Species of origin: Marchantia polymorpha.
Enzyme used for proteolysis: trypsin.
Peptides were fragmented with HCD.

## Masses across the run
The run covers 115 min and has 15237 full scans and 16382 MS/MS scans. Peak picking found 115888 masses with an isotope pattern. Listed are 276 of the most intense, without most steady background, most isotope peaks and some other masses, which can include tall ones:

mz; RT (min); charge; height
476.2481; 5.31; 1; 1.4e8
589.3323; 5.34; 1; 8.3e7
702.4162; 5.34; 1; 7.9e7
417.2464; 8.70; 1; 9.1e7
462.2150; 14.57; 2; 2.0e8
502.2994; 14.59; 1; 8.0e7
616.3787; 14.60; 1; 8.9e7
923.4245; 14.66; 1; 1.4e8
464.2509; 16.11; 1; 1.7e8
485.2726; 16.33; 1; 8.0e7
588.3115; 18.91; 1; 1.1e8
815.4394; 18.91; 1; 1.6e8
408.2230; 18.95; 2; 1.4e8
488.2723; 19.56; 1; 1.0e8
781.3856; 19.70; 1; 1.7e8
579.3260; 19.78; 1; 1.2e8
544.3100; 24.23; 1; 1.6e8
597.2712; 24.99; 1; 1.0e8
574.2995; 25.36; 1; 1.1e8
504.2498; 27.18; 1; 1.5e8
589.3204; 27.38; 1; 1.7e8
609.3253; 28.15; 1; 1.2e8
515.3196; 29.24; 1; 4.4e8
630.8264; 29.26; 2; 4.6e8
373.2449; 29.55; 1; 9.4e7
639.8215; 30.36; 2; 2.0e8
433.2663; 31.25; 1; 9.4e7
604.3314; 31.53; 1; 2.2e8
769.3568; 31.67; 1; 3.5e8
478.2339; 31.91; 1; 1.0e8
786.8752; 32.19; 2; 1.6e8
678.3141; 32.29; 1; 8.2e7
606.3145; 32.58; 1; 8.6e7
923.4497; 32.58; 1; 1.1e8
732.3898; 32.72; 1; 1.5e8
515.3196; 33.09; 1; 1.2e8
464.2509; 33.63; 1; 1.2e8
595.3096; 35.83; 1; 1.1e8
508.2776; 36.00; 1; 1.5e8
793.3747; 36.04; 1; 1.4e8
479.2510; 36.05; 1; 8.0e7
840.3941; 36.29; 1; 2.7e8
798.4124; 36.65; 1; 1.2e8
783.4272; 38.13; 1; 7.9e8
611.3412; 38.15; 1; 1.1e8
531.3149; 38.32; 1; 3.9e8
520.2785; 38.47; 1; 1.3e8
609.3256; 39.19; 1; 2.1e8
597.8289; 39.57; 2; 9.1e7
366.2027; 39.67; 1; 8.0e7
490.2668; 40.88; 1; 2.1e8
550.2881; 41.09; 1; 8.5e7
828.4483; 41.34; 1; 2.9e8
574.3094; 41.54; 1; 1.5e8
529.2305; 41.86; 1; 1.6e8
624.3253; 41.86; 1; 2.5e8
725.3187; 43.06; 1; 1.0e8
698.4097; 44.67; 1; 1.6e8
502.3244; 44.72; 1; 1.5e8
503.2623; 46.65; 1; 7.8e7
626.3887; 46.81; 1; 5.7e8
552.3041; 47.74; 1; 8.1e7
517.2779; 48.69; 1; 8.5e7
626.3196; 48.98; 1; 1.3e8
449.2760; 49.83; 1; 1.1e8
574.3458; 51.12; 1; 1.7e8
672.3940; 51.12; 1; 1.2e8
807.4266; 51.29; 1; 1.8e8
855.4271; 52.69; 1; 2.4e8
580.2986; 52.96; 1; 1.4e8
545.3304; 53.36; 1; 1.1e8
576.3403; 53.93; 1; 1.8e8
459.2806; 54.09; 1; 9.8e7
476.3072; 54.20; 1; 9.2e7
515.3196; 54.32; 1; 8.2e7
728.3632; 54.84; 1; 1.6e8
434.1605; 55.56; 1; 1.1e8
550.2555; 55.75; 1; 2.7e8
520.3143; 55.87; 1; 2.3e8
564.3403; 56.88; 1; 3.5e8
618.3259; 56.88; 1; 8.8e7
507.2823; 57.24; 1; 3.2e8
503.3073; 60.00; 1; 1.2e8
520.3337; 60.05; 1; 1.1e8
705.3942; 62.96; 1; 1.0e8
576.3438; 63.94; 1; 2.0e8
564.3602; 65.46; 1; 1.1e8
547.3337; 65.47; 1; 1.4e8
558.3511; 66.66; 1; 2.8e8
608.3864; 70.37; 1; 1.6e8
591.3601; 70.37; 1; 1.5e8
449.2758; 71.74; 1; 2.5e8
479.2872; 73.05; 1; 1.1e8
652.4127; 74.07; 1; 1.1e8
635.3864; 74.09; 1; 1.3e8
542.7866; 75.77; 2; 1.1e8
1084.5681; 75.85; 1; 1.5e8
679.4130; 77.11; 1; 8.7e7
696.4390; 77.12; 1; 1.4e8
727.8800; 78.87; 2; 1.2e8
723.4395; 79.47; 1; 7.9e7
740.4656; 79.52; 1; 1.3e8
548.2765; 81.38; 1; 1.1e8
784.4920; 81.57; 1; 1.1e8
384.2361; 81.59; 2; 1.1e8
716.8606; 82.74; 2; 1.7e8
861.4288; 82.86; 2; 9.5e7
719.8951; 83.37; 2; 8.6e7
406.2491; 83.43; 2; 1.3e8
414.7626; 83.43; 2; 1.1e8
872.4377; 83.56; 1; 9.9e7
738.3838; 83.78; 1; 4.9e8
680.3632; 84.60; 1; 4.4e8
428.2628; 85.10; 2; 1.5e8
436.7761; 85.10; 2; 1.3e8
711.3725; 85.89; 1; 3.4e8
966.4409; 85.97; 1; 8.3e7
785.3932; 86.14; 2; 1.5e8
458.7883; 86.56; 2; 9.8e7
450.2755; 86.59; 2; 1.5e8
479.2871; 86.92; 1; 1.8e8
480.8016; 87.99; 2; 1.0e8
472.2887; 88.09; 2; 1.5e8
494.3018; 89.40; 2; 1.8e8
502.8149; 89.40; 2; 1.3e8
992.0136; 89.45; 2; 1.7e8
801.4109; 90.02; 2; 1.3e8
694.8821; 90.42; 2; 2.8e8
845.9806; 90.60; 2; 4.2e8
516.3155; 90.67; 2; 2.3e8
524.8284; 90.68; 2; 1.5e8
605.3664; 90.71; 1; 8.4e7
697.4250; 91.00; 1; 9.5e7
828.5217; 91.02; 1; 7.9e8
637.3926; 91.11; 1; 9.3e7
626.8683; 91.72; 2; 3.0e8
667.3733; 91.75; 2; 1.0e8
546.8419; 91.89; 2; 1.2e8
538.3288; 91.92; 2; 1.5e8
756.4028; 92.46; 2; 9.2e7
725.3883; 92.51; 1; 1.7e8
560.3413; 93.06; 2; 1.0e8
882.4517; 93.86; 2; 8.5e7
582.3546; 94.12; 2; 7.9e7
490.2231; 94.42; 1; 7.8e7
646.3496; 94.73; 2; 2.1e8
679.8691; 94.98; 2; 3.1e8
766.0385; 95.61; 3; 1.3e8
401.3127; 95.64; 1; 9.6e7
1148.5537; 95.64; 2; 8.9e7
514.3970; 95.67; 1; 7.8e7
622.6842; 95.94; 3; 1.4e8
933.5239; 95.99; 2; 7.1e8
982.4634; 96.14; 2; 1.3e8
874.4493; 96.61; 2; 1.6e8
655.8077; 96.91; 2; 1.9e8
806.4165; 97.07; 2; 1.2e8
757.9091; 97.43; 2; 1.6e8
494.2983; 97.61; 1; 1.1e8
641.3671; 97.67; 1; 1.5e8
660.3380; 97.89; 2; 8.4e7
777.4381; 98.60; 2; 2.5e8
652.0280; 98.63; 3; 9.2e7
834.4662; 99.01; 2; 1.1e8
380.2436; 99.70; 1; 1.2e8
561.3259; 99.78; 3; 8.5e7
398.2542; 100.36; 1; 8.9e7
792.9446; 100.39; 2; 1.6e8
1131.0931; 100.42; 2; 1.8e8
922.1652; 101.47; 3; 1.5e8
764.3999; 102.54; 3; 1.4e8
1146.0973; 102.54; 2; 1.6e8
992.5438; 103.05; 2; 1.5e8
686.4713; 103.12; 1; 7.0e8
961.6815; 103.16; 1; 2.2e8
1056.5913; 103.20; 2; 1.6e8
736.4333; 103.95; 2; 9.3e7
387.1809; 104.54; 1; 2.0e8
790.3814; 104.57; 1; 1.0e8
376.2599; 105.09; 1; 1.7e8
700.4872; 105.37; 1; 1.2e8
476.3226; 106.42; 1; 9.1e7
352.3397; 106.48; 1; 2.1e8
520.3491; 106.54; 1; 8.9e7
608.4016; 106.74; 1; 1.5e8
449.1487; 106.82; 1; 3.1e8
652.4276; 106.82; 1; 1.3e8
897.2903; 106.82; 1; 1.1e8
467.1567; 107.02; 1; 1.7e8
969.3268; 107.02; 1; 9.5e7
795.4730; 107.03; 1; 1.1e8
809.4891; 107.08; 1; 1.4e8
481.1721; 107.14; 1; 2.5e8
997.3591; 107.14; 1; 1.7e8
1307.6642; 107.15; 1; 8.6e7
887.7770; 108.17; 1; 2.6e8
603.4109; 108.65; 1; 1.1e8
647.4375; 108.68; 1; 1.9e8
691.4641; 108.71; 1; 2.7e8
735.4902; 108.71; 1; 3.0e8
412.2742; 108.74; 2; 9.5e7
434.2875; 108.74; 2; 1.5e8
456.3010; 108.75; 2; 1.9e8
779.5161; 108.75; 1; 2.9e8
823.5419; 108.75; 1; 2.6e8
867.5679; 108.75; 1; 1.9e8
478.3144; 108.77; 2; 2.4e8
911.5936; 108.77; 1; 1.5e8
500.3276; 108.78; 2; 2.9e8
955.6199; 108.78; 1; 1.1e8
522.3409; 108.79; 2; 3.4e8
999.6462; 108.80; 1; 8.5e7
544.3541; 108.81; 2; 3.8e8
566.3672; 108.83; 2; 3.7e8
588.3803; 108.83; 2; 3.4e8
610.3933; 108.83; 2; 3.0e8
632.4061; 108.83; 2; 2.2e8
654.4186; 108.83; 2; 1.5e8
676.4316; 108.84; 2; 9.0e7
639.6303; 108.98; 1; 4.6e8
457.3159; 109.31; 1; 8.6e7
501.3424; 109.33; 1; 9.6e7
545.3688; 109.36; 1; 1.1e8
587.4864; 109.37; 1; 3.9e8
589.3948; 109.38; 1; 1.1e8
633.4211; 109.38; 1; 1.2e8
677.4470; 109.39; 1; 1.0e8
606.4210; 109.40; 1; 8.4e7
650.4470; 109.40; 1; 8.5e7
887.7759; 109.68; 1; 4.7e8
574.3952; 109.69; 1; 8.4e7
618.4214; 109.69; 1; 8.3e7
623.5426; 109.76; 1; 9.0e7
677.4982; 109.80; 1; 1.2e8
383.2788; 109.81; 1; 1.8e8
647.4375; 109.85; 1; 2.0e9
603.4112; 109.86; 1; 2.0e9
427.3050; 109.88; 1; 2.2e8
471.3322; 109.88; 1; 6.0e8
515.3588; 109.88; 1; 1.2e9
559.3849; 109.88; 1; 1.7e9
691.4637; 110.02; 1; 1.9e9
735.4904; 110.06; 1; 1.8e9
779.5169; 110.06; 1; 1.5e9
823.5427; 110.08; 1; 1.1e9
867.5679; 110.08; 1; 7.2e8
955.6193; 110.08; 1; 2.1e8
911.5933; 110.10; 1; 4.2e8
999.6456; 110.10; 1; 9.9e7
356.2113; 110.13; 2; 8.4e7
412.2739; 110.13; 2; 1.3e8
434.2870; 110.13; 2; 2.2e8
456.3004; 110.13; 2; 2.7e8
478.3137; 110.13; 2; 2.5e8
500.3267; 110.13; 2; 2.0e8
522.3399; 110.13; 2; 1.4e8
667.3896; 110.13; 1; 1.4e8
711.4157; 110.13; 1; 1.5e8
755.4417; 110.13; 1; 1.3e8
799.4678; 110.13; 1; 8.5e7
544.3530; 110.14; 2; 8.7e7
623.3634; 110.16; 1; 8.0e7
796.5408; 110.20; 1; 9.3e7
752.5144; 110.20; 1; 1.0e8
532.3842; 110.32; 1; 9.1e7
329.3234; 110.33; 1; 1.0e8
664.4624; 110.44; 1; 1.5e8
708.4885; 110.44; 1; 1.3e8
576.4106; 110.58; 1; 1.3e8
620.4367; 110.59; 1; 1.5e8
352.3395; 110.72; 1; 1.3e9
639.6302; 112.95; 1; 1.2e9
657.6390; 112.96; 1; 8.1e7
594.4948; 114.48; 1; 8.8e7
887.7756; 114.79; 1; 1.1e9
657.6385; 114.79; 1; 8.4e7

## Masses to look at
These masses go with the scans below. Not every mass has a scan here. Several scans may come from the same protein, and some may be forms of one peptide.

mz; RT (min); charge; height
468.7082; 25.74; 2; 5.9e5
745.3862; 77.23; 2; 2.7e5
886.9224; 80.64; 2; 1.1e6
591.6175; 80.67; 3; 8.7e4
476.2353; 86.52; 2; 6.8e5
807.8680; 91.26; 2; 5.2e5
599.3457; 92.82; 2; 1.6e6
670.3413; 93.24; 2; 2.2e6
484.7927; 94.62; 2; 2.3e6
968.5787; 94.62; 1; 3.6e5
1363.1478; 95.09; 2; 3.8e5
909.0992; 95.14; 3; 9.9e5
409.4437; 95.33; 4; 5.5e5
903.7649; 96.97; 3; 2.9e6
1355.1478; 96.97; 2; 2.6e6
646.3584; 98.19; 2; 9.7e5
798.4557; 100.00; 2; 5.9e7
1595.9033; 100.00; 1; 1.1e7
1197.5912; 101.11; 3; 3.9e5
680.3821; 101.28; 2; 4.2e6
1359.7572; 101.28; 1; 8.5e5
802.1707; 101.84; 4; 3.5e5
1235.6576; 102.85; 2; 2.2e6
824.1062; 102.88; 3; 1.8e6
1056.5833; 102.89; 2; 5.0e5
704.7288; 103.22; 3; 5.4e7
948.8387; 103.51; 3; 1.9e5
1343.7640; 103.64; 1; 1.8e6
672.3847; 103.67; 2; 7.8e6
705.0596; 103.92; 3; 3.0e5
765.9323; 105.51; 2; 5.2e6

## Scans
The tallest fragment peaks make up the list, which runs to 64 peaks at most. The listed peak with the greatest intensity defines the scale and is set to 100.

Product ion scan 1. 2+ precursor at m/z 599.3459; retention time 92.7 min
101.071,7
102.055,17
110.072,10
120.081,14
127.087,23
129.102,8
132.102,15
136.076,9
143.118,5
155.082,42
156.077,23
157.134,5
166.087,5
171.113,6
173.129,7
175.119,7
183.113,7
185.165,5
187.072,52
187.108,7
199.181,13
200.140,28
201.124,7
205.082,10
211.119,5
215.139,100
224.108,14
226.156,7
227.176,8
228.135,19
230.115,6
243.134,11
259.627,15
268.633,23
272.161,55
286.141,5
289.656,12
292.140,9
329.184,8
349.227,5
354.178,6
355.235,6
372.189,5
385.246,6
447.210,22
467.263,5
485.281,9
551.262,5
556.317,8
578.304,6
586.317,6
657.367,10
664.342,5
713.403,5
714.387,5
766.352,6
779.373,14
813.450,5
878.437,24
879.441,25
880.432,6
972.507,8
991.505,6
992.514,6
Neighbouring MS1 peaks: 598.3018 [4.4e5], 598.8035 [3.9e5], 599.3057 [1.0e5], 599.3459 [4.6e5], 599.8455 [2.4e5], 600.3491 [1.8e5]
Marked peaks:
- 215.139: y2
- 272.161: y3
- 385.246: y4
- 228.135: b2
- 372.189: b4
- 586.317: b6
- 714.387: b7
- 813.450: b8
- 354.178: b4-H2O
- 467.263: b5-H2O
- 200.140: a2
- 329.184: int. TQV
- 101.071: imm Q
Candidates:
1. NIGSITQVIGPV | 0.99
From: ATP synthase subunit beta, chloroplastic (atpB, P06284)

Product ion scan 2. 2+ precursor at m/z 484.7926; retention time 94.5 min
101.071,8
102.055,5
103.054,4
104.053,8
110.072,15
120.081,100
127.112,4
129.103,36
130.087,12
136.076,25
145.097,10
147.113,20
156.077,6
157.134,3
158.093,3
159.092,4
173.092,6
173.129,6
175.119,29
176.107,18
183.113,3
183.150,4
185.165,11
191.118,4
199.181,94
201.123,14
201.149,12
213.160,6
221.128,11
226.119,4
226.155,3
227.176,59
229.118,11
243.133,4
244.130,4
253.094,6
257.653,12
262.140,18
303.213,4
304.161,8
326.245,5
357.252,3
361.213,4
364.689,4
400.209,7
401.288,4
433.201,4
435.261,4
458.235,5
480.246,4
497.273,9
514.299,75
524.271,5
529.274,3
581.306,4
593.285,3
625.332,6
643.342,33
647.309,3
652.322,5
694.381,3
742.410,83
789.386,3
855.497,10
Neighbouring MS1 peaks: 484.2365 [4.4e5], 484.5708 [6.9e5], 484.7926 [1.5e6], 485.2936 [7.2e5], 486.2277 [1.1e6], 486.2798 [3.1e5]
Marked peaks:
- 175.119: y1
- 304.161: y2
- 514.299: y4
- 257.653: y4++
- 643.342: y5
- 742.410: y6
- 855.497: y7
- 227.176: b2
- 326.245: b3
- 158.093: y1-NH3
- 497.273: y4-NH3
- 625.332: y5-H2O
- 199.181: a2
- 185.165: int. LV-CO
- 201.123: int. VE-CO
- 213.160: int. LV
- 229.118: int. VE
- 243.133: int. LE
- 102.055: imm E
Candidates:
1. LLVEPLER | 0.99
From: Uncharacterized protein (AXG93_1356s1070, A0A176WSV8)

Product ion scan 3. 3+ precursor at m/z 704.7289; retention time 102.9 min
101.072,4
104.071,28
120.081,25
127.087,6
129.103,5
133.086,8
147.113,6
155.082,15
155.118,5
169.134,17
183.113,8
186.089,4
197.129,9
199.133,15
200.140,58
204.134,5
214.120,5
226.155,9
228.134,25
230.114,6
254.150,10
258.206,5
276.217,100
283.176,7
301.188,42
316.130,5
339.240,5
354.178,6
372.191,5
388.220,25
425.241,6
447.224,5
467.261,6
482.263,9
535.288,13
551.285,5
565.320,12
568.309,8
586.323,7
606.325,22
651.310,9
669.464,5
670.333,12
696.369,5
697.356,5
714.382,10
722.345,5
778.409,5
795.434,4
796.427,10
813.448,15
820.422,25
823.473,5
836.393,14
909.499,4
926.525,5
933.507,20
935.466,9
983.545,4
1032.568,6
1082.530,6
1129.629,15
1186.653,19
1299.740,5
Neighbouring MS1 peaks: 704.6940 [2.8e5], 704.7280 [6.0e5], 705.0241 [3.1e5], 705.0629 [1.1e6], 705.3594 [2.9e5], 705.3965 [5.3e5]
Relative to scan 1, this peptide measures about 914.49 Da heavier. Recurring here: that scan's b2, b4, b6, b7 and b8. Moved by the same mass: that scan's y2 to 1129.629 (y11 here), y3 to 1186.653 (y12 here), y4 to 1299.740 (y13 here).
Marked peaks:
- 147.113: y1
- 204.134: y2
- 301.188: y3
- 388.220: y4
- 535.288: y5
- 606.325: y6
- 820.422: y8
- 933.507: y9
- 467.261: y9++
- 1032.568: y10
- 1129.629: y11
- 565.320: y11++
- 1186.653: y12
- 1299.740: y13
- 228.134: b2
- 372.191: b4
- 586.323: b6
- 714.382: b7
- 813.448: b8
- 926.525: b9
- 983.545: b10
- 129.103: y1-H2O
- 283.176: y3-H2O
- 354.178: b4-H2O
- 568.309: b6-H2O
- 696.369: b7-H2O
- 697.356: b7-NH3
- 795.434: b8-H2O
- 796.427: b8-NH3
- 909.499: b9-NH3
- 200.140: a2
- 127.087: int. GP-CO
- 155.082: int. GP
- 169.134: int. PV-CO
- 197.129: int. PV
- 230.114: int. TQ
- 254.150: int. GPV
- 425.241: int. PVLD
- 101.072: imm Q
- 120.081: imm F
Candidates:
1. NIGSITQVIGPVLDVAFSPGK | 0.99
From: ATP synthase subunit beta, chloroplastic (atpB, P06284)
Likely co-fragmented peptide: QNLAATFVNAFVNAGFGQDK (3+), giving y4 447.224, y6 651.310, y7 722.345, y8 836.393, y9 935.466, y10 1082.530

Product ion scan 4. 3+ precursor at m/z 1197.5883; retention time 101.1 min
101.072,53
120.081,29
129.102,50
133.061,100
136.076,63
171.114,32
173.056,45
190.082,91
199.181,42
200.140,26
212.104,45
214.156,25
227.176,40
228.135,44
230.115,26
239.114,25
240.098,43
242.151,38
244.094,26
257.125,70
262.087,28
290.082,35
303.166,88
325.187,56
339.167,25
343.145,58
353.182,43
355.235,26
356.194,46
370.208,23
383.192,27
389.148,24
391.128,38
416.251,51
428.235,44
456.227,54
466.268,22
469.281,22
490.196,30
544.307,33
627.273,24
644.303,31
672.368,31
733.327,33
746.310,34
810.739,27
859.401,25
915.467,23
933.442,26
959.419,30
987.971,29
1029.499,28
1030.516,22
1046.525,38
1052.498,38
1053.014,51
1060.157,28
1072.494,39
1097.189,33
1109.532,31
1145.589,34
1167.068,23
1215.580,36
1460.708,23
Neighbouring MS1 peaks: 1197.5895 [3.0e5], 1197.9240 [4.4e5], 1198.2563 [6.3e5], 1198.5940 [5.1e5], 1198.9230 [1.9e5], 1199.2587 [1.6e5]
Marked peaks:
- 133.061: y1
- 190.082: y2
- 303.166: y3
- 416.251: y4
- 544.307: y5
- 672.368: y6
- 343.145: b3
- 456.227: b4
- 733.327: b6
- 933.442: b8
- 1046.525: b9
- 1145.589: b10
- 987.971: b18++
- 1052.498: b19++
- 1215.580: b22++
- 173.056: y2-NH3
- 1029.499: b9-NH3
- 325.187: int. PNI
- 355.235: int. QLL
- 356.194: int. VQQ
- 370.208: int. QQL
- 389.148: int. C[Carbamidomethyl]EV
- 391.128: int. TC[Carbamidomethyl]E
- 490.196: int. VTC[Carbamidomethyl]E
- 101.072: imm Q
- 136.076: imm Y
Candidates:
1. MPNIYNSLIVKDQNSAGEEINVTC[Carbamidomethyl]EVQQLLGN | 0.90
From: ATP synthase subunit beta, chloroplastic (atpB, P06284)

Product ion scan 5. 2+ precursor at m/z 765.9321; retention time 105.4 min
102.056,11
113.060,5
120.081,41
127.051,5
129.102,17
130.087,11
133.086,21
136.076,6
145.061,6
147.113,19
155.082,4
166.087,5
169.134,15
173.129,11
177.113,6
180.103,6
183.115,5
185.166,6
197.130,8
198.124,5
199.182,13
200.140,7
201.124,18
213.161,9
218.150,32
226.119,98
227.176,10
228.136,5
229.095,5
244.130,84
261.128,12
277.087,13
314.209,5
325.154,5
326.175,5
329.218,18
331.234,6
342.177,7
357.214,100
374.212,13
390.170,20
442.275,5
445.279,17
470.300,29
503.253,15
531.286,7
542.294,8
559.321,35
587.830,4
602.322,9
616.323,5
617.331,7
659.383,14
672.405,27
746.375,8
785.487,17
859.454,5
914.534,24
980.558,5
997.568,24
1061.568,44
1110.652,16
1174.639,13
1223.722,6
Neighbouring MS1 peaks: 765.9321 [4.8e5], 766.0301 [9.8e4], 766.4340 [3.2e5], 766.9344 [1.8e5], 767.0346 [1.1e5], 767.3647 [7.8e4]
Marked peaks:
- 147.113: y1
- 218.150: y2
- 331.234: y3
- 445.279: y4
- 559.321: y5
- 672.405: y6
- 785.487: y7
- 914.534: y8
- 1061.568: y9
- 531.286: y9++
- 587.830: y10++
- 145.061: b1
- 244.130: b2
- 357.214: b3
- 470.300: b4
- 617.331: b5
- 746.375: b6
- 859.454: b7
- 129.102: y1-H2O
- 130.087: y1-NH3
- 200.140: y2-H2O
- 201.124: y2-NH3
- 314.209: y3-NH3
- 542.294: y5-NH3
- 997.568: y9-CH4SO
- 1110.652: y10-CH4SO
- 226.119: b2-H2O
- 329.218: a3
- 185.166: int. VL-CO
- 199.182: int. LI-CO
- 213.161: int. VL
- 227.176: int. LI
- 228.136: int. IN
- 229.095: int. NN
- 261.128: int. IM[Oxidation]
- 277.087: int. M[Oxidation]E
- 342.177: int. INN
- 374.212: int. LIM[Oxidation]
- 390.170: int. IM[Oxidation]E
- 503.253: int. LIM[Oxidation]E
- 102.056: imm E
Candidates:
1. [Carbamyl]-TVLIM[Oxidation]ELINNIAK | 0.90
From: a variant or close relative of ATP synthase subunit beta, chloroplastic (atpB, P06284)

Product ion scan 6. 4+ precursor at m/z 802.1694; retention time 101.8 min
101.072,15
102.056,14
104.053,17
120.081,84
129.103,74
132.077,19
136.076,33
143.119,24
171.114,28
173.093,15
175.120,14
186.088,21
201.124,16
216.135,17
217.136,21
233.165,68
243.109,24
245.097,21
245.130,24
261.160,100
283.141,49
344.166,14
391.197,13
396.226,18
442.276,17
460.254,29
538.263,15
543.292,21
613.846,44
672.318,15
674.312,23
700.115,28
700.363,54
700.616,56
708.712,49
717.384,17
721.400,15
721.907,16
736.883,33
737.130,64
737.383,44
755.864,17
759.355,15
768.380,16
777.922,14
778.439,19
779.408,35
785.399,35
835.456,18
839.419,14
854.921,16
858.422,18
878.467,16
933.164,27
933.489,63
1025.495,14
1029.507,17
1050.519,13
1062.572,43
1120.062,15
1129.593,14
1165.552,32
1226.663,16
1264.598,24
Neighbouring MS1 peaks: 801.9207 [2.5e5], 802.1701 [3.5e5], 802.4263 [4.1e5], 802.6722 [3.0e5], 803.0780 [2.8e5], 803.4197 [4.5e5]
Marked peaks:
- 175.120: y1
- 460.254: y4
- 717.384: y6
- 1226.663: y11
- 613.846: y11++
- 721.400: y13++
- 835.456: y15++
- 1062.572: y19++
- 708.712: y19+++
- 1120.062: y20++
- 933.164: y25+++
- 700.115: y25++++
- 736.883: y26++++
- 261.160: b2
- 700.363: y6-NH3
- 1029.507: b18-H2O++
- 233.165: a2
- 283.141: int. PGQ
- 396.226: int. PGQL
- 674.312: int. PGQLYD
- 101.072: imm Q
- 102.056: imm E
- 120.081: imm F
- 136.076: imm Y
- 721.907: y13++ iso1
- 737.130: y26++++ iso1
- 737.383: y26++++ iso2
Candidates:
1. LFFPGQLYDPEDLDISKPVAELEKPTSR isolated at M+1 | 0.90
From: Small ribosomal subunit protein bS18c (Mp_7g00310, A0AAF6BUP3)

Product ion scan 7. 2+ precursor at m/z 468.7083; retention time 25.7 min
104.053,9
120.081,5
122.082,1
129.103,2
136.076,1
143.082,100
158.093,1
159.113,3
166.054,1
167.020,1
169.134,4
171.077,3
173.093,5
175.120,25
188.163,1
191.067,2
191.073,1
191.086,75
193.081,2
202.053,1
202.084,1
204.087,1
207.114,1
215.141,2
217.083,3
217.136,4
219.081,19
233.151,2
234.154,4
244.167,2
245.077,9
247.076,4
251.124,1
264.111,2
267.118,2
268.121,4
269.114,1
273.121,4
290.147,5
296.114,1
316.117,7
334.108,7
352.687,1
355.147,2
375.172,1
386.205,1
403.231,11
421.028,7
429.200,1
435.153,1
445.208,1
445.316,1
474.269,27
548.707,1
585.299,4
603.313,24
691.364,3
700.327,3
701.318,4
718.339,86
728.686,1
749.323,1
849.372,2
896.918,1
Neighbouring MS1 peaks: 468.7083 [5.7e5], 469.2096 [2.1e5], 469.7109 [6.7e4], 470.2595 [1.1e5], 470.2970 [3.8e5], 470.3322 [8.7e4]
Marked peaks:
- 175.120: y1
- 290.147: y2
- 403.231: y3
- 474.269: y4
- 603.313: y5
- 718.339: y6
- 219.081: b2
- 334.108: b3
- 158.093: y1-NH3
- 273.121: y2-NH3
- 386.205: y3-NH3
- 585.299: y5-H2O
- 700.327: y6-H2O
- 701.318: y6-NH3
- 191.086: a2
- 217.083: int. DE-CO
- 245.077: int. DE
- 247.076: int. MD
- 316.117: int. DEA
- 429.200: int. DEAI
- 104.053: imm M
Candidates:
1. SMDEAIDR | 0.99
From: Uncharacterized protein (AXG93_1175s1590, A0A176VMH6)

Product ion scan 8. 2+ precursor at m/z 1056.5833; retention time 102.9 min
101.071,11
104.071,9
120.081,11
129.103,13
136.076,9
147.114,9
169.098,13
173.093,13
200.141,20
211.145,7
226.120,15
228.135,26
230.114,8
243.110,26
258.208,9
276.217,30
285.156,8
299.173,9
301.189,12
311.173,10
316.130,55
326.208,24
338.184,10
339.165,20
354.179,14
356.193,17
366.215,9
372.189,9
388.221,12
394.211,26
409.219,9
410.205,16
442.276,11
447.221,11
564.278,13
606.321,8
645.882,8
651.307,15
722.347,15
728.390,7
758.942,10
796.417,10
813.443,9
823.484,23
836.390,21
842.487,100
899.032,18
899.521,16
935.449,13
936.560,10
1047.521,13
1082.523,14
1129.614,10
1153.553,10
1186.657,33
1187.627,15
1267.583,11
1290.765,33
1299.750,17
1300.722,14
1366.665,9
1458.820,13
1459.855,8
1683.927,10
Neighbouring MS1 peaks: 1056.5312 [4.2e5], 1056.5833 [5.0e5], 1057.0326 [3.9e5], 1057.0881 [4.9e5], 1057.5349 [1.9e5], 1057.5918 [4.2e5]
The same neutral mass as scan 3, in a different charge state and at about the same time. The peaks in common include scan 3's b8, y1, y3, y4, y6, y11, y12 and y13.
Marked peaks:
- 147.114: y1
- 301.189: y3
- 388.221: y4
- 606.321: y6
- 1129.614: y11
- 1186.657: y12
- 1299.750: y13
- 228.135: b2
- 285.156: b3
- 372.189: b4
- 813.443: b8
- 129.103: y1-H2O
- 354.179: b4-H2O
- 796.417: b8-NH3
- 200.141: a2
- 101.071: imm Q
- 120.081: imm F
Candidates:
1. NIGSITQVIGPVLDVAFSPGK | 0.90
From: ATP synthase subunit beta, chloroplastic (atpB, P06284)
Likely co-fragmented peptide: QNLAATFVNAFVNAGFGQDK (2+), giving b2 243.110, b3 356.193, y4 447.221, y6 651.307, y7 722.347, y8 836.390, y10 1082.523

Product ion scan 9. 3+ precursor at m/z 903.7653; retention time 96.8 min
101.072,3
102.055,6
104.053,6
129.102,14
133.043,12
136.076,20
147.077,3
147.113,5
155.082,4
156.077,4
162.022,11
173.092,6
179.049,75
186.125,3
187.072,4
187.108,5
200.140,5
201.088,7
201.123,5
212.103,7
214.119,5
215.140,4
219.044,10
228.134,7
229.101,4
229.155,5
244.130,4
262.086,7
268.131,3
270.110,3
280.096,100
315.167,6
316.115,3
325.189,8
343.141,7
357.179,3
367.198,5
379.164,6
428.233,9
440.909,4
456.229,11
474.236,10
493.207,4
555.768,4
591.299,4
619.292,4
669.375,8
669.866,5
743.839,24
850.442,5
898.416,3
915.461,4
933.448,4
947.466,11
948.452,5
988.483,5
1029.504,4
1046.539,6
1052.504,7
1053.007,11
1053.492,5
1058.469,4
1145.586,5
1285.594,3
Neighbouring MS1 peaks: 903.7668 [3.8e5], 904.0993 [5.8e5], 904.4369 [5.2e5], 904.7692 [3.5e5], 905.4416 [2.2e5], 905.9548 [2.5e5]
Relative to scan 4, this peptide measures about 881.47 Da lighter. The peaks in common include that scan's b3, b4, b8, b9 and b19++.
Marked peaks:
- 179.049: y1
- 280.096: y2
- 379.164: y3
- 493.207: y4
- 229.101: b2
- 343.141: b3
- 456.229: b4
- 619.292: b5
- 933.448: b8
- 1046.539: b9
- 1052.504: b19++
- 262.086: y2-H2O
- 1029.504: b9-NH3
- 428.233: a4
- 591.299: a5
- 186.125: int. NV-CO
- 187.072: int. GE
- 200.140: int. NI-CO
- 201.123: int. SL
- 212.103: int. PN
- 214.119: int. NV
- 228.134: int. NI
- 244.130: int. KD
- 315.167: int. NSL
- 316.115: int. GEE
- 325.189: int. PNI
- 357.179: int. EIN
- 101.072: imm Q
- 102.055: imm E
- 104.053: imm M
- 133.043: imm C(cam)
- 136.076: imm Y
- 1053.007: b19++ iso1
Candidates:
1. MPNIYNSLIVKDQNSAGEEINVTC[Carbamidomethyl] | 0.99
From: ATP synthase subunit beta, chloroplastic (atpB, P06284)

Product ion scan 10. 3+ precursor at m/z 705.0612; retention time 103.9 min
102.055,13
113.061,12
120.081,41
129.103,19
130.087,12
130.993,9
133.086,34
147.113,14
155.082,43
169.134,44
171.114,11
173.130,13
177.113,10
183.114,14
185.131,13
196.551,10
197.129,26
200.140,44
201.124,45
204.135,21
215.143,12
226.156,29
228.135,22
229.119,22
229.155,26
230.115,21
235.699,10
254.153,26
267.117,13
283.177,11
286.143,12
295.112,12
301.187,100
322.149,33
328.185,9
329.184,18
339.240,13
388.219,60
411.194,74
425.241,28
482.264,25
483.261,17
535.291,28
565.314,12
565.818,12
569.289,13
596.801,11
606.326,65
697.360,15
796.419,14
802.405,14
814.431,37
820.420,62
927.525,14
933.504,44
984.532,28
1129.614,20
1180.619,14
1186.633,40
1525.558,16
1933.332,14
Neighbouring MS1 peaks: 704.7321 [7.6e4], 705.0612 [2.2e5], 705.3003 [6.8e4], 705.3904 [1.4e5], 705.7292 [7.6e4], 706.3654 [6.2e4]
Relative to scan 3, the neutral mass is about 1.00 Da heavier. Shared peaks include scan 3's y4, y5, y6, y8, y9, y11, y11++ and y12. Moved by the same mass: that scan's b8 to 814.431, b9 to 927.525, b10 to 984.532.
Marked peaks:
- 147.113: y1
- 204.135: y2
- 301.187: y3
- 388.219: y4
- 535.291: y5
- 606.326: y6
- 820.420: y8
- 933.504: y9
- 1129.614: y11
- 565.314: y11++
- 1186.633: y12
- 229.119: b2
- 286.143: b3
- 814.431: b8
- 927.525: b9
- 984.532: b10
- 129.103: y1-H2O
- 130.087: y1-NH3
- 283.177: y3-H2O
- 802.405: y8-H2O
- 569.289: b6-H2O
- 697.360: b7-H2O
- 796.419: b8-H2O
- 201.124: a2
- 155.082: int. GP
- 169.134: int. PV-CO
- 171.114: int. IG
- 197.129: int. PV
- 200.140: int. QV-CO
- 228.135: int. QV
- 230.115: int. TQ
- 254.153: int. GPV
- 328.185: int. VLD
- 329.184: int. TQV
- 425.241: int. PVLD
- 120.081: imm F
- 565.818: y11++ iso1
Candidates:
1. N[Deamidated]IGSITQVIGPVLDVAFSPGK | 0.85
2. another sequence or form | 0.15
From: ATP synthase subunit beta, chloroplastic (atpB, P06284)

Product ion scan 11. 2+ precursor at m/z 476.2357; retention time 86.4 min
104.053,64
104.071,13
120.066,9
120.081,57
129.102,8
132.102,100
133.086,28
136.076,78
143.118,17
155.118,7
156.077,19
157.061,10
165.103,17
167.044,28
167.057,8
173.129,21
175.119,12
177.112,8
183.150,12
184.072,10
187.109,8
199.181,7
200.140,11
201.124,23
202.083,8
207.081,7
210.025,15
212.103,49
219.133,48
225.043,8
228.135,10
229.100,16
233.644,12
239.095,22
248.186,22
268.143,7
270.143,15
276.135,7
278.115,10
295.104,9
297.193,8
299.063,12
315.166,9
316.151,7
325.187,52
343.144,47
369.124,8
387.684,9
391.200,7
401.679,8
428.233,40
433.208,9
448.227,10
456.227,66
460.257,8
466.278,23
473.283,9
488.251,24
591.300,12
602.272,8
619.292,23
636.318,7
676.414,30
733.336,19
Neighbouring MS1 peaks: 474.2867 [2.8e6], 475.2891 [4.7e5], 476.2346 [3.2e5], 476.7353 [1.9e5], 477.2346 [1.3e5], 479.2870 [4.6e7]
Compared with scan 9, this peptide measures about 1757.82 Da lighter. Shared peaks include scan 9's b2, b3, b4 and b5.
Marked peaks:
- 132.102: y1
- 219.133: y2
- 229.100: b2
- 343.144: b3
- 456.227: b4
- 619.292: b5
- 733.336: b6
- 201.124: y2-H2O
- 315.166: y3-H2O
- 316.151: y3-NH3
- 602.272: b5-NH3
- 428.233: a4
- 591.300: a5
- 325.187: int. PNI
- 391.200: int. NIY
- 488.251: int. PNIY
- 104.053: imm M
- 136.076: imm Y
Candidates:
1. MPNIYNSL | 0.99
From: ATP synthase subunit beta, chloroplastic (atpB, P06284)

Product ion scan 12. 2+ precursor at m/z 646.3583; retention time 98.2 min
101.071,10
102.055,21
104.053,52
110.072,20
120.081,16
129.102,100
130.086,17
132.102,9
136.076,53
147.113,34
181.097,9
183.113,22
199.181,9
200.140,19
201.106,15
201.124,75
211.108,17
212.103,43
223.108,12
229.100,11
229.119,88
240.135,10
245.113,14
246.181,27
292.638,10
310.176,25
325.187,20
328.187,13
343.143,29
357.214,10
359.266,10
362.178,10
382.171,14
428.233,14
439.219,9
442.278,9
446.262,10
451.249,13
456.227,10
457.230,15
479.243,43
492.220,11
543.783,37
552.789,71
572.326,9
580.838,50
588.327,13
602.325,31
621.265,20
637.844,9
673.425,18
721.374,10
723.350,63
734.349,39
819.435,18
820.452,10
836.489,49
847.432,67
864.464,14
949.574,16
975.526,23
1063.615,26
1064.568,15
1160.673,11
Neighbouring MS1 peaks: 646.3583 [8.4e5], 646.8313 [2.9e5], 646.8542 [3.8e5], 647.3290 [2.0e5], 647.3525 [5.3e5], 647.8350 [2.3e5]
Compared with scan 11, this peptide measures about 340.25 Da heavier. Recurring here: that scan's b2, b3 and b4.
Marked peaks:
- 147.113: y1
- 246.181: y2
- 359.266: y3
- 673.425: y6
- 836.489: y7
- 949.574: y8
- 1063.615: y9
- 1160.673: y10
- 580.838: y10++
- 229.100: b2
- 343.143: b3
- 456.227: b4
- 129.102: y1-H2O
- 130.086: y1-NH3
- 572.326: y10-NH3++
- 201.106: a2
- 428.233: a4
- 637.844: precursor-NH3++
- 325.187: int. PNI
- 104.053: imm M
- 136.076: imm Y
Candidates:
1. MPNIYNSLIVK | 0.99
From: ATP synthase subunit beta, chloroplastic (atpB, P06284)

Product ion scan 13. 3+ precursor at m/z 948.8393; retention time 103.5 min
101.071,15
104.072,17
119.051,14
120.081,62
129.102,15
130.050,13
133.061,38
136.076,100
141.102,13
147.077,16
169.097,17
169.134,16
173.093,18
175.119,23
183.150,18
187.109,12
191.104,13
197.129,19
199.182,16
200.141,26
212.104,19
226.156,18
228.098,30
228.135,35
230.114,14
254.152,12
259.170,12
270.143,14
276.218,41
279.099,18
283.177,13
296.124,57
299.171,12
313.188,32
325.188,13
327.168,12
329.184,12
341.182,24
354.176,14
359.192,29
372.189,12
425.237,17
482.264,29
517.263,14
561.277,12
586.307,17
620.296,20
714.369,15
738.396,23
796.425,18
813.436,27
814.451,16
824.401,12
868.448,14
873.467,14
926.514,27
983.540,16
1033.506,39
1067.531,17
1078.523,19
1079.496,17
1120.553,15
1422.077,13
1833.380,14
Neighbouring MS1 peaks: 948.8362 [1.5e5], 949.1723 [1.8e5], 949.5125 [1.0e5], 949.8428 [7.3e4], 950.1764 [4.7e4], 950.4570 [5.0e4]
Compared with scan 3, the neutral mass is about 732.33 Da heavier. The peaks in common include scan 3's b2, b4, b7, b8, b9 and b10. Shifted by that mass: scan 3's y3 to 1033.506 (y9 here), y4 to 1120.553 (y10 here).
Marked peaks:
- 133.061: y1
- 296.124: y2
- 620.296: y5
- 1033.506: y9
- 517.263: y9++
- 1120.553: y10
- 228.135: b2
- 372.189: b4
- 714.369: b7
- 813.436: b8
- 926.514: b9
- 983.540: b10
- 279.099: y2-NH3
- 824.401: y15-H2O++
- 354.176: b4-H2O
- 796.425: b8-NH3
- 200.141: a2
- 169.134: int. PV-CO
- 197.129: int. PV
- 212.104: int. PN
- 230.114: int. TQ
- 283.177: int. PGK
- 325.188: int. PNI
- 359.192: int. GSIT
- 425.237: int. PVLD
- 101.071: imm Q
- 120.081: imm F
- 136.076: imm Y
Candidates:
1. NIGSITQVIGPVLDVAFSPGKMPNIYN | 0.90
From: ATP synthase subunit beta, chloroplastic (atpB, P06284)

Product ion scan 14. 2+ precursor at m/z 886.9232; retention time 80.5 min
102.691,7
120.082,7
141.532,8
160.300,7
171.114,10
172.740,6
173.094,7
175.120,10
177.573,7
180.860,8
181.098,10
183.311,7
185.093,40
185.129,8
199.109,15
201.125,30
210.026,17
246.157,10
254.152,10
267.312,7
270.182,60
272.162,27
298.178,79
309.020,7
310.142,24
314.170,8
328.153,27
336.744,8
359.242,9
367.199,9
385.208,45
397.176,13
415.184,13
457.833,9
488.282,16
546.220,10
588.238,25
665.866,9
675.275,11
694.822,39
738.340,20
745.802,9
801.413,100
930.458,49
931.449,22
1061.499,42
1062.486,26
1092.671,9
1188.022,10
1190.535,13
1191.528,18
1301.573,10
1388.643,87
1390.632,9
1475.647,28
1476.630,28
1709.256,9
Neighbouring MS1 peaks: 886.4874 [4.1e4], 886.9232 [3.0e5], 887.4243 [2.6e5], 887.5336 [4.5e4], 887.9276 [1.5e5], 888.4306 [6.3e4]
Marked peaks:
- 175.120: y1
- 246.157: y2
- 359.242: y3
- 488.282: y4
- 801.413: y7
- 930.458: y8
- 1061.499: y9
- 1190.535: y10
- 1388.643: y12
- 694.822: y12++
- 738.340: y13++
- 185.093: b2
- 298.178: b3
- 385.208: b4
- 367.199: b4-H2O
- 270.182: a3
- 171.114: int. PT-CO
- 181.098: int. PT-H2O
- 185.129: int. AI
- 199.109: int. PT
- 201.125: int. IS
- 254.152: int. AIS-H2O
- 272.162: int. AIS
- 310.142: int. PTE-H2O
- 314.170: int. EIA
- 328.153: int. PTE
- 415.184: int. SPTE
- 588.238: int. PTEME
- 1191.528: y10 iso1
Candidates:
1. [Acetyl]-AAISPTEMEPSEEIAR | 0.99
From: ABC transporter domain-containing protein (AXG93_1200s1780, A0A176WM44)

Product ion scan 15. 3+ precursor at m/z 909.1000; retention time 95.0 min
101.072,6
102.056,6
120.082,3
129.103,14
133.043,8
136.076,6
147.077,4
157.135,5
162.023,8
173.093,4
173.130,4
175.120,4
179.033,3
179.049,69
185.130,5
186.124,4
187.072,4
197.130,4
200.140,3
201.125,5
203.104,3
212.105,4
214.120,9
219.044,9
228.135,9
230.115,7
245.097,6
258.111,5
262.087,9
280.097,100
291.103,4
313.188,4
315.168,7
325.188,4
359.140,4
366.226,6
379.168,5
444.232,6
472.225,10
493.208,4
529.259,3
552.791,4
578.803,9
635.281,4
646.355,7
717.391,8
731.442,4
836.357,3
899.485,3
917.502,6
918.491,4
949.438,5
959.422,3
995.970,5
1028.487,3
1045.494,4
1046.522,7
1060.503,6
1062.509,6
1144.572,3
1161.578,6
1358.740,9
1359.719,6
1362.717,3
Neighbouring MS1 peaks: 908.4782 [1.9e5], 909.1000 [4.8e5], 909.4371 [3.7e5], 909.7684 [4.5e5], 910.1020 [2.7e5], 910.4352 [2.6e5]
Against scan 9, the neutral mass is about 16.00 Da heavier. Recurring here: scan 9's y1, y2, y3 and y4. Moved by the same mass, divided by the ion's charge: scan 9's b3 to 359.140, b4 to 472.225, b5 to 635.281, b8 to 949.438, b19++ to 1060.503.
Marked peaks:
- 179.049: y1
- 280.097: y2
- 379.168: y3
- 493.208: y4
- 245.097: b2
- 359.140: b3
- 472.225: b4
- 635.281: b5
- 836.357: b7
- 949.438: b8
- 1062.509: b9
- 1161.578: b10
- 995.970: b18++
- 1060.503: b19++
- 262.087: y2-H2O
- 1045.494: b9-NH3
- 1144.572: b10-NH3
- 173.130: int. SL-CO
- 186.124: int. NV-CO
- 187.072: int. GE
- 200.140: int. NI-CO
- 201.125: int. SL
- 212.105: int. PN
- 214.120: int. NV
- 228.135: int. NI
- 258.111: int. AGE
- 315.168: int. NSL
- 325.188: int. PNI
- 101.072: imm Q
- 102.056: imm E
- 133.043: imm C(cam)
- 136.076: imm Y
Candidates:
1. M[Oxidation]PNIYNSLIVKDQNSAGEEINVTC[Carbamidomethyl] | 0.99
From: ATP synthase subunit beta, chloroplastic (atpB, P06284)

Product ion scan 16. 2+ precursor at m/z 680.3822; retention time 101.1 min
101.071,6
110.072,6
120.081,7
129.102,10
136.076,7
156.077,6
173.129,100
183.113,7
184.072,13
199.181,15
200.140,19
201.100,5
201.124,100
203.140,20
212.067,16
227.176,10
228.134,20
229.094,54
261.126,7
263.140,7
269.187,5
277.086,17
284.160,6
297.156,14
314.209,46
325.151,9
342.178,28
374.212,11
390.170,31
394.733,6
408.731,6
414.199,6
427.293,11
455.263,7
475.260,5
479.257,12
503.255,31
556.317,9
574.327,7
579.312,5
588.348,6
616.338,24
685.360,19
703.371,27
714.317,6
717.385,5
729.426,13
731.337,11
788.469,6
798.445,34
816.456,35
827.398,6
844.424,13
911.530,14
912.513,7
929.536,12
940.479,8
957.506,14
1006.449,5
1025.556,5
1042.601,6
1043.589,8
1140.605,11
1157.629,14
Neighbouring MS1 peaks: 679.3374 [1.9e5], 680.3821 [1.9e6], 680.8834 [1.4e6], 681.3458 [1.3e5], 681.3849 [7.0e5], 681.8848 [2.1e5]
Marked peaks:
- 203.140: y2
- 201.124: b2
- 314.209: b3
- 427.293: b4
- 574.327: b5
- 703.371: b6
- 816.456: b7
- 929.536: b8
- 1043.589: b9
- 1157.629: b10
- 414.199: y4-NH3
- 183.113: b2-H2O
- 556.317: b5-H2O
- 685.360: b6-H2O
- 798.445: b7-H2O
- 911.530: b8-H2O
- 1140.605: b10-NH3
- 173.129: a2
- 199.181: int. LI-CO
- 200.140: int. IN-CO
- 201.100: int. NN-CO
- 227.176: int. LI
- 228.134: int. IN
- 229.094: int. NN
- 261.126: int. IM[Oxidation]
- 277.086: int. M[Oxidation]E
- 342.178: int. INN
- 374.212: int. LIM[Oxidation]
- 390.170: int. IM[Oxidation]E
- 455.263: int. LINN
- 503.255: int. LIM[Oxidation]E
Candidates:
1. TVLIM[Oxidation]ELINNIA | 0.99
From: a variant or close relative of ATP synthase subunit beta, chloroplastic (atpB, P06284)

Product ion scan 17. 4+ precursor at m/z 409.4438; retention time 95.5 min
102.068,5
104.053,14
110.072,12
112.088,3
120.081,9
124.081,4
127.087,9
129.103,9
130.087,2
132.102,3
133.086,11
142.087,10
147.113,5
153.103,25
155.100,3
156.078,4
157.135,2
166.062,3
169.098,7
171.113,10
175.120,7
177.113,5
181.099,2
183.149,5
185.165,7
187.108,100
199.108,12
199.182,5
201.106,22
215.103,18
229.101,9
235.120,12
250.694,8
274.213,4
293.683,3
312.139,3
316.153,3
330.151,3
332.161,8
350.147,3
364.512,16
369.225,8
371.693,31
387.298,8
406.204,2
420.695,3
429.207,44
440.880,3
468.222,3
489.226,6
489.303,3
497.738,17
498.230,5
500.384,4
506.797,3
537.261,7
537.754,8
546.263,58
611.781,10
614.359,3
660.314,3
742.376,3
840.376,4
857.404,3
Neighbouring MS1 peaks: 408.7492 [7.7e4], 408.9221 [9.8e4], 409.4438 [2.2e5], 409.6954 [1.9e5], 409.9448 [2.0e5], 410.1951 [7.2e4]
Marked peaks:
- 175.120: y1
- 369.225: y3
- 742.376: y6
- 371.693: y6++
- 857.404: y7
- 429.207: y7++
- 497.738: y8++
- 332.161: y8+++
- 546.263: y9++
- 364.512: y9+++
- 611.781: y10++
- 660.314: y11++
- 215.103: b2
- 316.153: b3
- 840.376: y7-NH3
- 420.695: y7-NH3++
- 489.226: y8-NH3++
- 537.754: y9-NH3++
- 187.108: a2
- 171.113: int. TP-CO
- 181.099: int. TP-H2O
- 199.108: int. TP
- 201.106: int. PM-CO
- 229.101: int. PM
- 235.120: int. PH
- 312.139: int. TPM-H2O
- 330.151: int. TPM
- 350.147: int. PHN[Deamidated]
- 104.053: imm M
- 110.072: imm H
- 112.088: imm R-NH3
Candidates:
1. DVTPMPHN[Deamidated]GC[Carbamidomethyl]RPPR | 0.99
From: Small ribosomal subunit protein uS11c (rps11, P06364)

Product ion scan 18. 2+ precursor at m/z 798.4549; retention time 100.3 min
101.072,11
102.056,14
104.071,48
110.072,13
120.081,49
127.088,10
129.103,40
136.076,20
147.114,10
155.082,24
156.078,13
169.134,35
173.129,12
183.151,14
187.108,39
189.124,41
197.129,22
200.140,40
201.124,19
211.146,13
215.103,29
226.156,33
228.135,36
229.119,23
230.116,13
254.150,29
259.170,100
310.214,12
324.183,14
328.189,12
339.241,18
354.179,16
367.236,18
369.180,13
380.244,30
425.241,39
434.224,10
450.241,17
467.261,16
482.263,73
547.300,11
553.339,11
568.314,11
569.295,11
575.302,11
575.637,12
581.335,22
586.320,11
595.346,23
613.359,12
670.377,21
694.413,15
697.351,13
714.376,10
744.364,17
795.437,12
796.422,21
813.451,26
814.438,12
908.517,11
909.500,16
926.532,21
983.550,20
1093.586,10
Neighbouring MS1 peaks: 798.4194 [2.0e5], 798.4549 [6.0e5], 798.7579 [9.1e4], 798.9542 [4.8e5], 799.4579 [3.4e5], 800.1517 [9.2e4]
Against scan 1, the neutral mass is about 398.22 Da heavier. The peaks in common include scan 1's b2, b6, b7 and b8. Shifted by that mass: that scan's y2 to 613.359 (y6 here), y3 to 670.377 (y7 here).
Marked peaks:
- 189.124: y2
- 613.359: y6
- 670.377: y7
- 228.135: b2
- 586.320: b6
- 714.376: b7
- 813.451: b8
- 926.532: b9
- 983.550: b10
- 595.346: y6-H2O
- 354.179: b4-H2O
- 467.261: b5-H2O
- 568.314: b6-H2O
- 569.295: b6-NH3
- 697.351: b7-NH3
- 795.437: b8-H2O
- 796.422: b8-NH3
- 908.517: b9-H2O
- 909.500: b9-NH3
- 200.140: a2
- 254.150: int. GPV
- 310.214: int. PVL
- 328.189: int. VLD
- 367.236: int. VIGP
- 425.241: int. PVLD
- 101.072: imm Q
Candidates:
1. NIGSITQVIGPVLDVA | 0.90
From: ATP synthase subunit beta, chloroplastic (atpB, P06284)

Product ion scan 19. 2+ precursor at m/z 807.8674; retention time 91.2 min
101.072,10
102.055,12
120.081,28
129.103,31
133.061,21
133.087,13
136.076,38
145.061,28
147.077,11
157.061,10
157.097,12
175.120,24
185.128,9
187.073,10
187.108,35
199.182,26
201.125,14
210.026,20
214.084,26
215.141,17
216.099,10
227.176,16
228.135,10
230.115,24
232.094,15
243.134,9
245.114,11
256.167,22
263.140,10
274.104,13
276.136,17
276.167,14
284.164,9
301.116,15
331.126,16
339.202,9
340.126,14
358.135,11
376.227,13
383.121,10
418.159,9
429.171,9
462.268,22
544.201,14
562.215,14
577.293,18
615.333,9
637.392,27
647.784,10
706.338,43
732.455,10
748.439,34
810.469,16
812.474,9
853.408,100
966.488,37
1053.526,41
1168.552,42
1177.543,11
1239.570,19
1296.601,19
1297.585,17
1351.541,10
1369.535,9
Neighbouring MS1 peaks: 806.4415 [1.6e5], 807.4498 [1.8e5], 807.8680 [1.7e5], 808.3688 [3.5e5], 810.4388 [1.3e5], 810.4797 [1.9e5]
Marked peaks:
- 175.120: y1
- 276.167: y2
- 462.268: y4
- 577.293: y5
- 706.338: y6
- 853.408: y7
- 966.488: y8
- 1053.526: y9
- 1168.552: y10
- 1296.601: y12
- 145.061: b2
- 232.094: b3
- 562.215: b7
- 214.084: b3-H2O
- 301.116: b4-H2O
- 358.135: b5-H2O
- 429.171: b6-H2O
- 544.201: b7-H2O
- 187.073: int. AD
- 187.108: int. SV
- 201.125: int. SL
- 216.099: int. SGA
- 274.104: int. ADS
- 331.126: int. SGAD
- 102.055: imm E
- 120.081: imm F
Candidates:
1. SGSSGADSLFEDSVTR | 0.99
From: Small ribosomal subunit protein bS18c (Mp_7g00310, A0AAF6BUP3)

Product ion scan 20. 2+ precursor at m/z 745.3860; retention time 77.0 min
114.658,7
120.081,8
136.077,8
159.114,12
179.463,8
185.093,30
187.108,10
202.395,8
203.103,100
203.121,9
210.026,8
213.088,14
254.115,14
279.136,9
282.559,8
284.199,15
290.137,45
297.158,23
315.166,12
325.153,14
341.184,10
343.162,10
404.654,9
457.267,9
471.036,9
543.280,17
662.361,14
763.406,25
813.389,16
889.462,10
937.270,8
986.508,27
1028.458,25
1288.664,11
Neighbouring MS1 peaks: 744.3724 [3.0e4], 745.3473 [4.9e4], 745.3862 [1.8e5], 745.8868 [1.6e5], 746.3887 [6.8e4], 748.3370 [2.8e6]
Marked peaks:
- 203.103: y2
- 290.137: y3
- 543.280: y6
- 187.108: b2
- 662.361: b6
- 763.406: b7
- 185.093: y2-H2O
- 159.114: a2
- 341.184: int. SPGV
Candidates:
1. VSPQHLTPSPGVSPS | 0.90
From: Uncharacterized protein (AXG93_1356s1070, A0A176WSV8)

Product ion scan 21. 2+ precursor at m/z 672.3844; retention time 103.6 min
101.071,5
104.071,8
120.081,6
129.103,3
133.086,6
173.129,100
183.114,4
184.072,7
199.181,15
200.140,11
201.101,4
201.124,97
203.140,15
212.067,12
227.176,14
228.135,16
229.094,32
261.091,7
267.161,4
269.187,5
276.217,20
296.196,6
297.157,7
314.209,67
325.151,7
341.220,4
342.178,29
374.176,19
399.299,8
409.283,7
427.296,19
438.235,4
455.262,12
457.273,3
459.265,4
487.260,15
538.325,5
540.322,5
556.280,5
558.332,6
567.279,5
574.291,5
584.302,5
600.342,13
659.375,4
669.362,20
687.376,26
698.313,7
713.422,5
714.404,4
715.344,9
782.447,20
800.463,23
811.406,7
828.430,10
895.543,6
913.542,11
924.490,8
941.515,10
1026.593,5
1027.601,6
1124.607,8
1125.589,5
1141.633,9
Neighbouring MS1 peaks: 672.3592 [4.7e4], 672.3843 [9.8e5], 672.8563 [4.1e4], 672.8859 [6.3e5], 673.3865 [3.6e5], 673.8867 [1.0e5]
Relative to scan 16, the neutral mass is about 16.00 Da lighter. The peaks in common include scan 16's b2, b3, b4 and y2. Shifted by that mass: scan 16's b5 to 558.332, b6 to 687.376, b7 to 800.463, b8 to 913.542, b9 to 1027.601.
Marked peaks:
- 203.140: y2
- 201.124: b2
- 314.209: b3
- 427.296: b4
- 558.332: b5
- 687.376: b6
- 800.463: b7
- 913.542: b8
- 1027.601: b9
- 1141.633: b10
- 183.114: b2-H2O
- 296.196: b3-H2O
- 409.283: b4-H2O
- 540.322: b5-H2O
- 669.362: b6-H2O
- 782.447: b7-H2O
- 895.543: b8-H2O
- 1124.607: b10-NH3
- 173.129: a2
- 399.299: a4
- 199.181: int. LI-CO
- 200.140: int. IN-CO
- 201.101: int. NN-CO
- 227.176: int. LI
- 228.135: int. IN
- 229.094: int. NN
- 261.091: int. ME
- 341.220: int. LIN
- 342.178: int. INN
- 374.176: int. IME
- 455.262: int. LINN
- 487.260: int. LIME
Candidates:
1. TVLIMELINNIA | 0.99
From: a variant or close relative of ATP synthase subunit beta, chloroplastic (atpB, P06284)

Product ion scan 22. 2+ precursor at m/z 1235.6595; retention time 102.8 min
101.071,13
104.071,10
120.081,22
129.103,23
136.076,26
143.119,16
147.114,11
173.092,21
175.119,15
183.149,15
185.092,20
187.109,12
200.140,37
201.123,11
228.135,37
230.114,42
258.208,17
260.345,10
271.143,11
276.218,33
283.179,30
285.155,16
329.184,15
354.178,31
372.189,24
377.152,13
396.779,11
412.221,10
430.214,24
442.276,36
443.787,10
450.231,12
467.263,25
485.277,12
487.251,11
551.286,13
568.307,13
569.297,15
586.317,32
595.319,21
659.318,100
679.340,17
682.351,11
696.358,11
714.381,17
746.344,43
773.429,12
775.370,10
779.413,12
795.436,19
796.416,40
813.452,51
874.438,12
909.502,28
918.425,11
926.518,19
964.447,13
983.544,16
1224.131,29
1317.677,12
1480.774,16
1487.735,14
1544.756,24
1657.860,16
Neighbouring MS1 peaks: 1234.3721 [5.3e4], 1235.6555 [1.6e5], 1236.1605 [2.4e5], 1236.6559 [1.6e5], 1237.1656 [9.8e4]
Compared with scan 3, this peptide measures about 358.14 Da heavier. Recurring here: that scan's b2, b4, b6, b7, b8, b9 and b10. Moved by the same mass: scan 3's y3 to 659.318 (y6 here), y4 to 746.344 (y7 here), y6 to 964.447 (y9 here), y13 to 1657.860 (y16 here).
Marked peaks:
- 230.114: y2
- 377.152: y3
- 659.318: y6
- 746.344: y7
- 964.447: y9
- 1487.735: y14
- 1544.756: y15
- 1657.860: y16
- 228.135: b2
- 285.155: b3
- 372.189: b4
- 485.277: b5
- 586.317: b6
- 714.381: b7
- 813.452: b8
- 926.518: b9
- 983.544: b10
- 595.319: y6-CH4SO
- 682.351: y7-CH4SO
- 1480.774: y15-CH4SO
- 354.178: b4-H2O
- 467.263: b5-H2O
- 568.307: b6-H2O
- 569.297: b6-NH3
- 696.358: b7-H2O
- 795.436: b8-H2O
- 796.416: b8-NH3
- 909.502: b9-NH3
- 200.140: a2
- 185.092: int. SP
- 201.123: int. SI
- 329.184: int. TQV
- 430.214: int. PGKM[Oxidation]
- 101.071: imm Q
- 120.081: imm F
Candidates:
1. NIGSITQVIGPVLDVAFSPGKM[Oxidation]PN | 0.99
From: ATP synthase subunit beta, chloroplastic (atpB, P06284)

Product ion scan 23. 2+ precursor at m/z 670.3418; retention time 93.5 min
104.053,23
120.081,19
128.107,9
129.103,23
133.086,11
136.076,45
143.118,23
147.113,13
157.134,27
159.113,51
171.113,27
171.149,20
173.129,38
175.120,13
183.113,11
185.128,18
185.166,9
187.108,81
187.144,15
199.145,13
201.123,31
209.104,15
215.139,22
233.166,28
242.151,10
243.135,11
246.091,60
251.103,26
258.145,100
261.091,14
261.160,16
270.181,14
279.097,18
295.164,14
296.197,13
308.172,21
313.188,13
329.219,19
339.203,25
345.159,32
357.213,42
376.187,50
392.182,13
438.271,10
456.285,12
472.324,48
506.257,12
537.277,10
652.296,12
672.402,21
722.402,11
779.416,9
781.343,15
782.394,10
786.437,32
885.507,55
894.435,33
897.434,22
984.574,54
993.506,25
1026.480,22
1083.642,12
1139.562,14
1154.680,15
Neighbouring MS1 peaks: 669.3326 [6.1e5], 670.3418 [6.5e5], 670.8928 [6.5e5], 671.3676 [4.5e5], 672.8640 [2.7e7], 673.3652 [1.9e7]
Marked peaks:
- 147.113: y1
- 506.257: y5
- 897.434: y8
- 1026.480: y9
- 1139.562: y10
- 201.123: b2
- 129.103: y1-H2O
- 652.296: y6-NH3
- 183.113: b2-H2O
- 296.197: b3-H2O
- 173.129: a2
- 136.076: imm Y
Candidates:
1. VTLEDLYNGTSK | 0.99
From: Uncharacterized protein (Mp_5g00390, A0AAF6BDF6)
Likely co-fragmented peptide: SVAVVVDPIQSVK (2+), giving b2 187.108, b3 258.145, b4 357.213, b5 456.285, y7 786.437, y8 885.507, y9 984.574, y10 1083.642, y11 1154.680

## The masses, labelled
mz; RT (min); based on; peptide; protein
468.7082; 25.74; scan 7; SMDEAIDR; Uncharacterized protein (A0A176VMH6)
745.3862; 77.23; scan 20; VSPQHLTPSPGVSPS; Uncharacterized protein (A0A176WSV8)
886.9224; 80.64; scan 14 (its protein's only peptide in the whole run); [Acetyl]-AAISPTEMEPSEEIAR; ABC transporter domain-containing protein (A0A176WM44) (rests on one peptide)
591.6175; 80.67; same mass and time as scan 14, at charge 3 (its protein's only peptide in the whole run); [Acetyl]-AAISPTEMEPSEEIAR; ABC transporter domain-containing protein (A0A176WM44) (rests on one peptide)
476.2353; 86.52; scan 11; MPNIYNSL; atpB
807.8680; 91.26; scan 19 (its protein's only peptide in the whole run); SGSSGADSLFEDSVTR; Small ribosomal subunit protein bS18c (A0AAF6BUP3) (rests on one peptide)
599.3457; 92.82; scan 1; NIGSITQVIGPV; atpB
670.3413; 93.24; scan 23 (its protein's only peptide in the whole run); VTLEDLYNGTSK; Uncharacterized protein (A0AAF6BDF6) (rests on one peptide)
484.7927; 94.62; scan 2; LLVEPLER; Uncharacterized protein (A0A176WSV8)
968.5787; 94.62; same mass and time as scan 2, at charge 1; LLVEPLER; Uncharacterized protein (A0A176WSV8)
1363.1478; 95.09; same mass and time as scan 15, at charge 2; M[Oxidation]PNIYNSLIVKDQNSAGEEINVTC[Carbamidomethyl]; atpB
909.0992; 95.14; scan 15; M[Oxidation]PNIYNSLIVKDQNSAGEEINVTC[Carbamidomethyl]; atpB
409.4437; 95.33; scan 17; DVTPMPHN[Deamidated]GC[Carbamidomethyl]RPPR; rps11
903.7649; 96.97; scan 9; MPNIYNSLIVKDQNSAGEEINVTC[Carbamidomethyl]; atpB
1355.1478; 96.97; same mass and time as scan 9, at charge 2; MPNIYNSLIVKDQNSAGEEINVTC[Carbamidomethyl]; atpB
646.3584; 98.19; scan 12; MPNIYNSLIVK; atpB
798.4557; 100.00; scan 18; NIGSITQVIGPVLDVA; atpB
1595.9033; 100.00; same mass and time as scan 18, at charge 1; NIGSITQVIGPVLDVA; atpB
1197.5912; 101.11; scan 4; MPNIYNSLIVKDQNSAGEEINVTC[Carbamidomethyl]EVQQLLGN; atpB
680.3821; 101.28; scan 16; TVLIM[Oxidation]ELINNIA; a variant or close relative of atpB
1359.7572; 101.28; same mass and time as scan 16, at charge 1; TVLIM[Oxidation]ELINNIA; a variant or close relative of atpB
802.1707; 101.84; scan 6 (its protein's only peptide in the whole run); LFFPGQLYDPEDLDISKPVAELEKPTSR isolated at M+1; Small ribosomal subunit protein bS18c (A0AAF6BUP3) (rests on one peptide)
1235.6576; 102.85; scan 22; NIGSITQVIGPVLDVAFSPGKM[Oxidation]PN; atpB
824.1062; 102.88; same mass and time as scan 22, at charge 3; NIGSITQVIGPVLDVAFSPGKM[Oxidation]PN; atpB
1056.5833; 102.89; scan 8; NIGSITQVIGPVLDVAFSPGK; atpB
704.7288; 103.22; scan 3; NIGSITQVIGPVLDVAFSPGK; atpB
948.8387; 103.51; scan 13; NIGSITQVIGPVLDVAFSPGKMPNIYN; atpB
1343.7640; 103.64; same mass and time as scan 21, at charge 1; TVLIMELINNIA; a variant or close relative of atpB
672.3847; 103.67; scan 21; TVLIMELINNIA; a variant or close relative of atpB
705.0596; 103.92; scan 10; N[Deamidated]IGSITQVIGPVLDVAFSPGK; atpB
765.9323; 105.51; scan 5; [Carbamyl]-TVLIM[Oxidation]ELINNIAK; a variant or close relative of atpB

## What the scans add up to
- Scans 1, 3, 4, 5, 8, 9, 10, 11, 12, 13, 15, 16, 18, 21 and 22: 11 peptides of ATP synthase subunit beta, chloroplastic (atpB, P06284) or of its close relatives.
- Scans 2 and 20: 2 peptides of Uncharacterized protein (AXG93_1356s1070, A0A176WSV8). These scans cover residues 451-465 and 803-810 of its 1288 residues.
- Scans 6 and 19: 2 peptides of Small ribosomal subunit protein bS18c (Mp_7g00310, A0AAF6BUP3). These scans cover residues 93-108 and 365-392 of its 481 residues.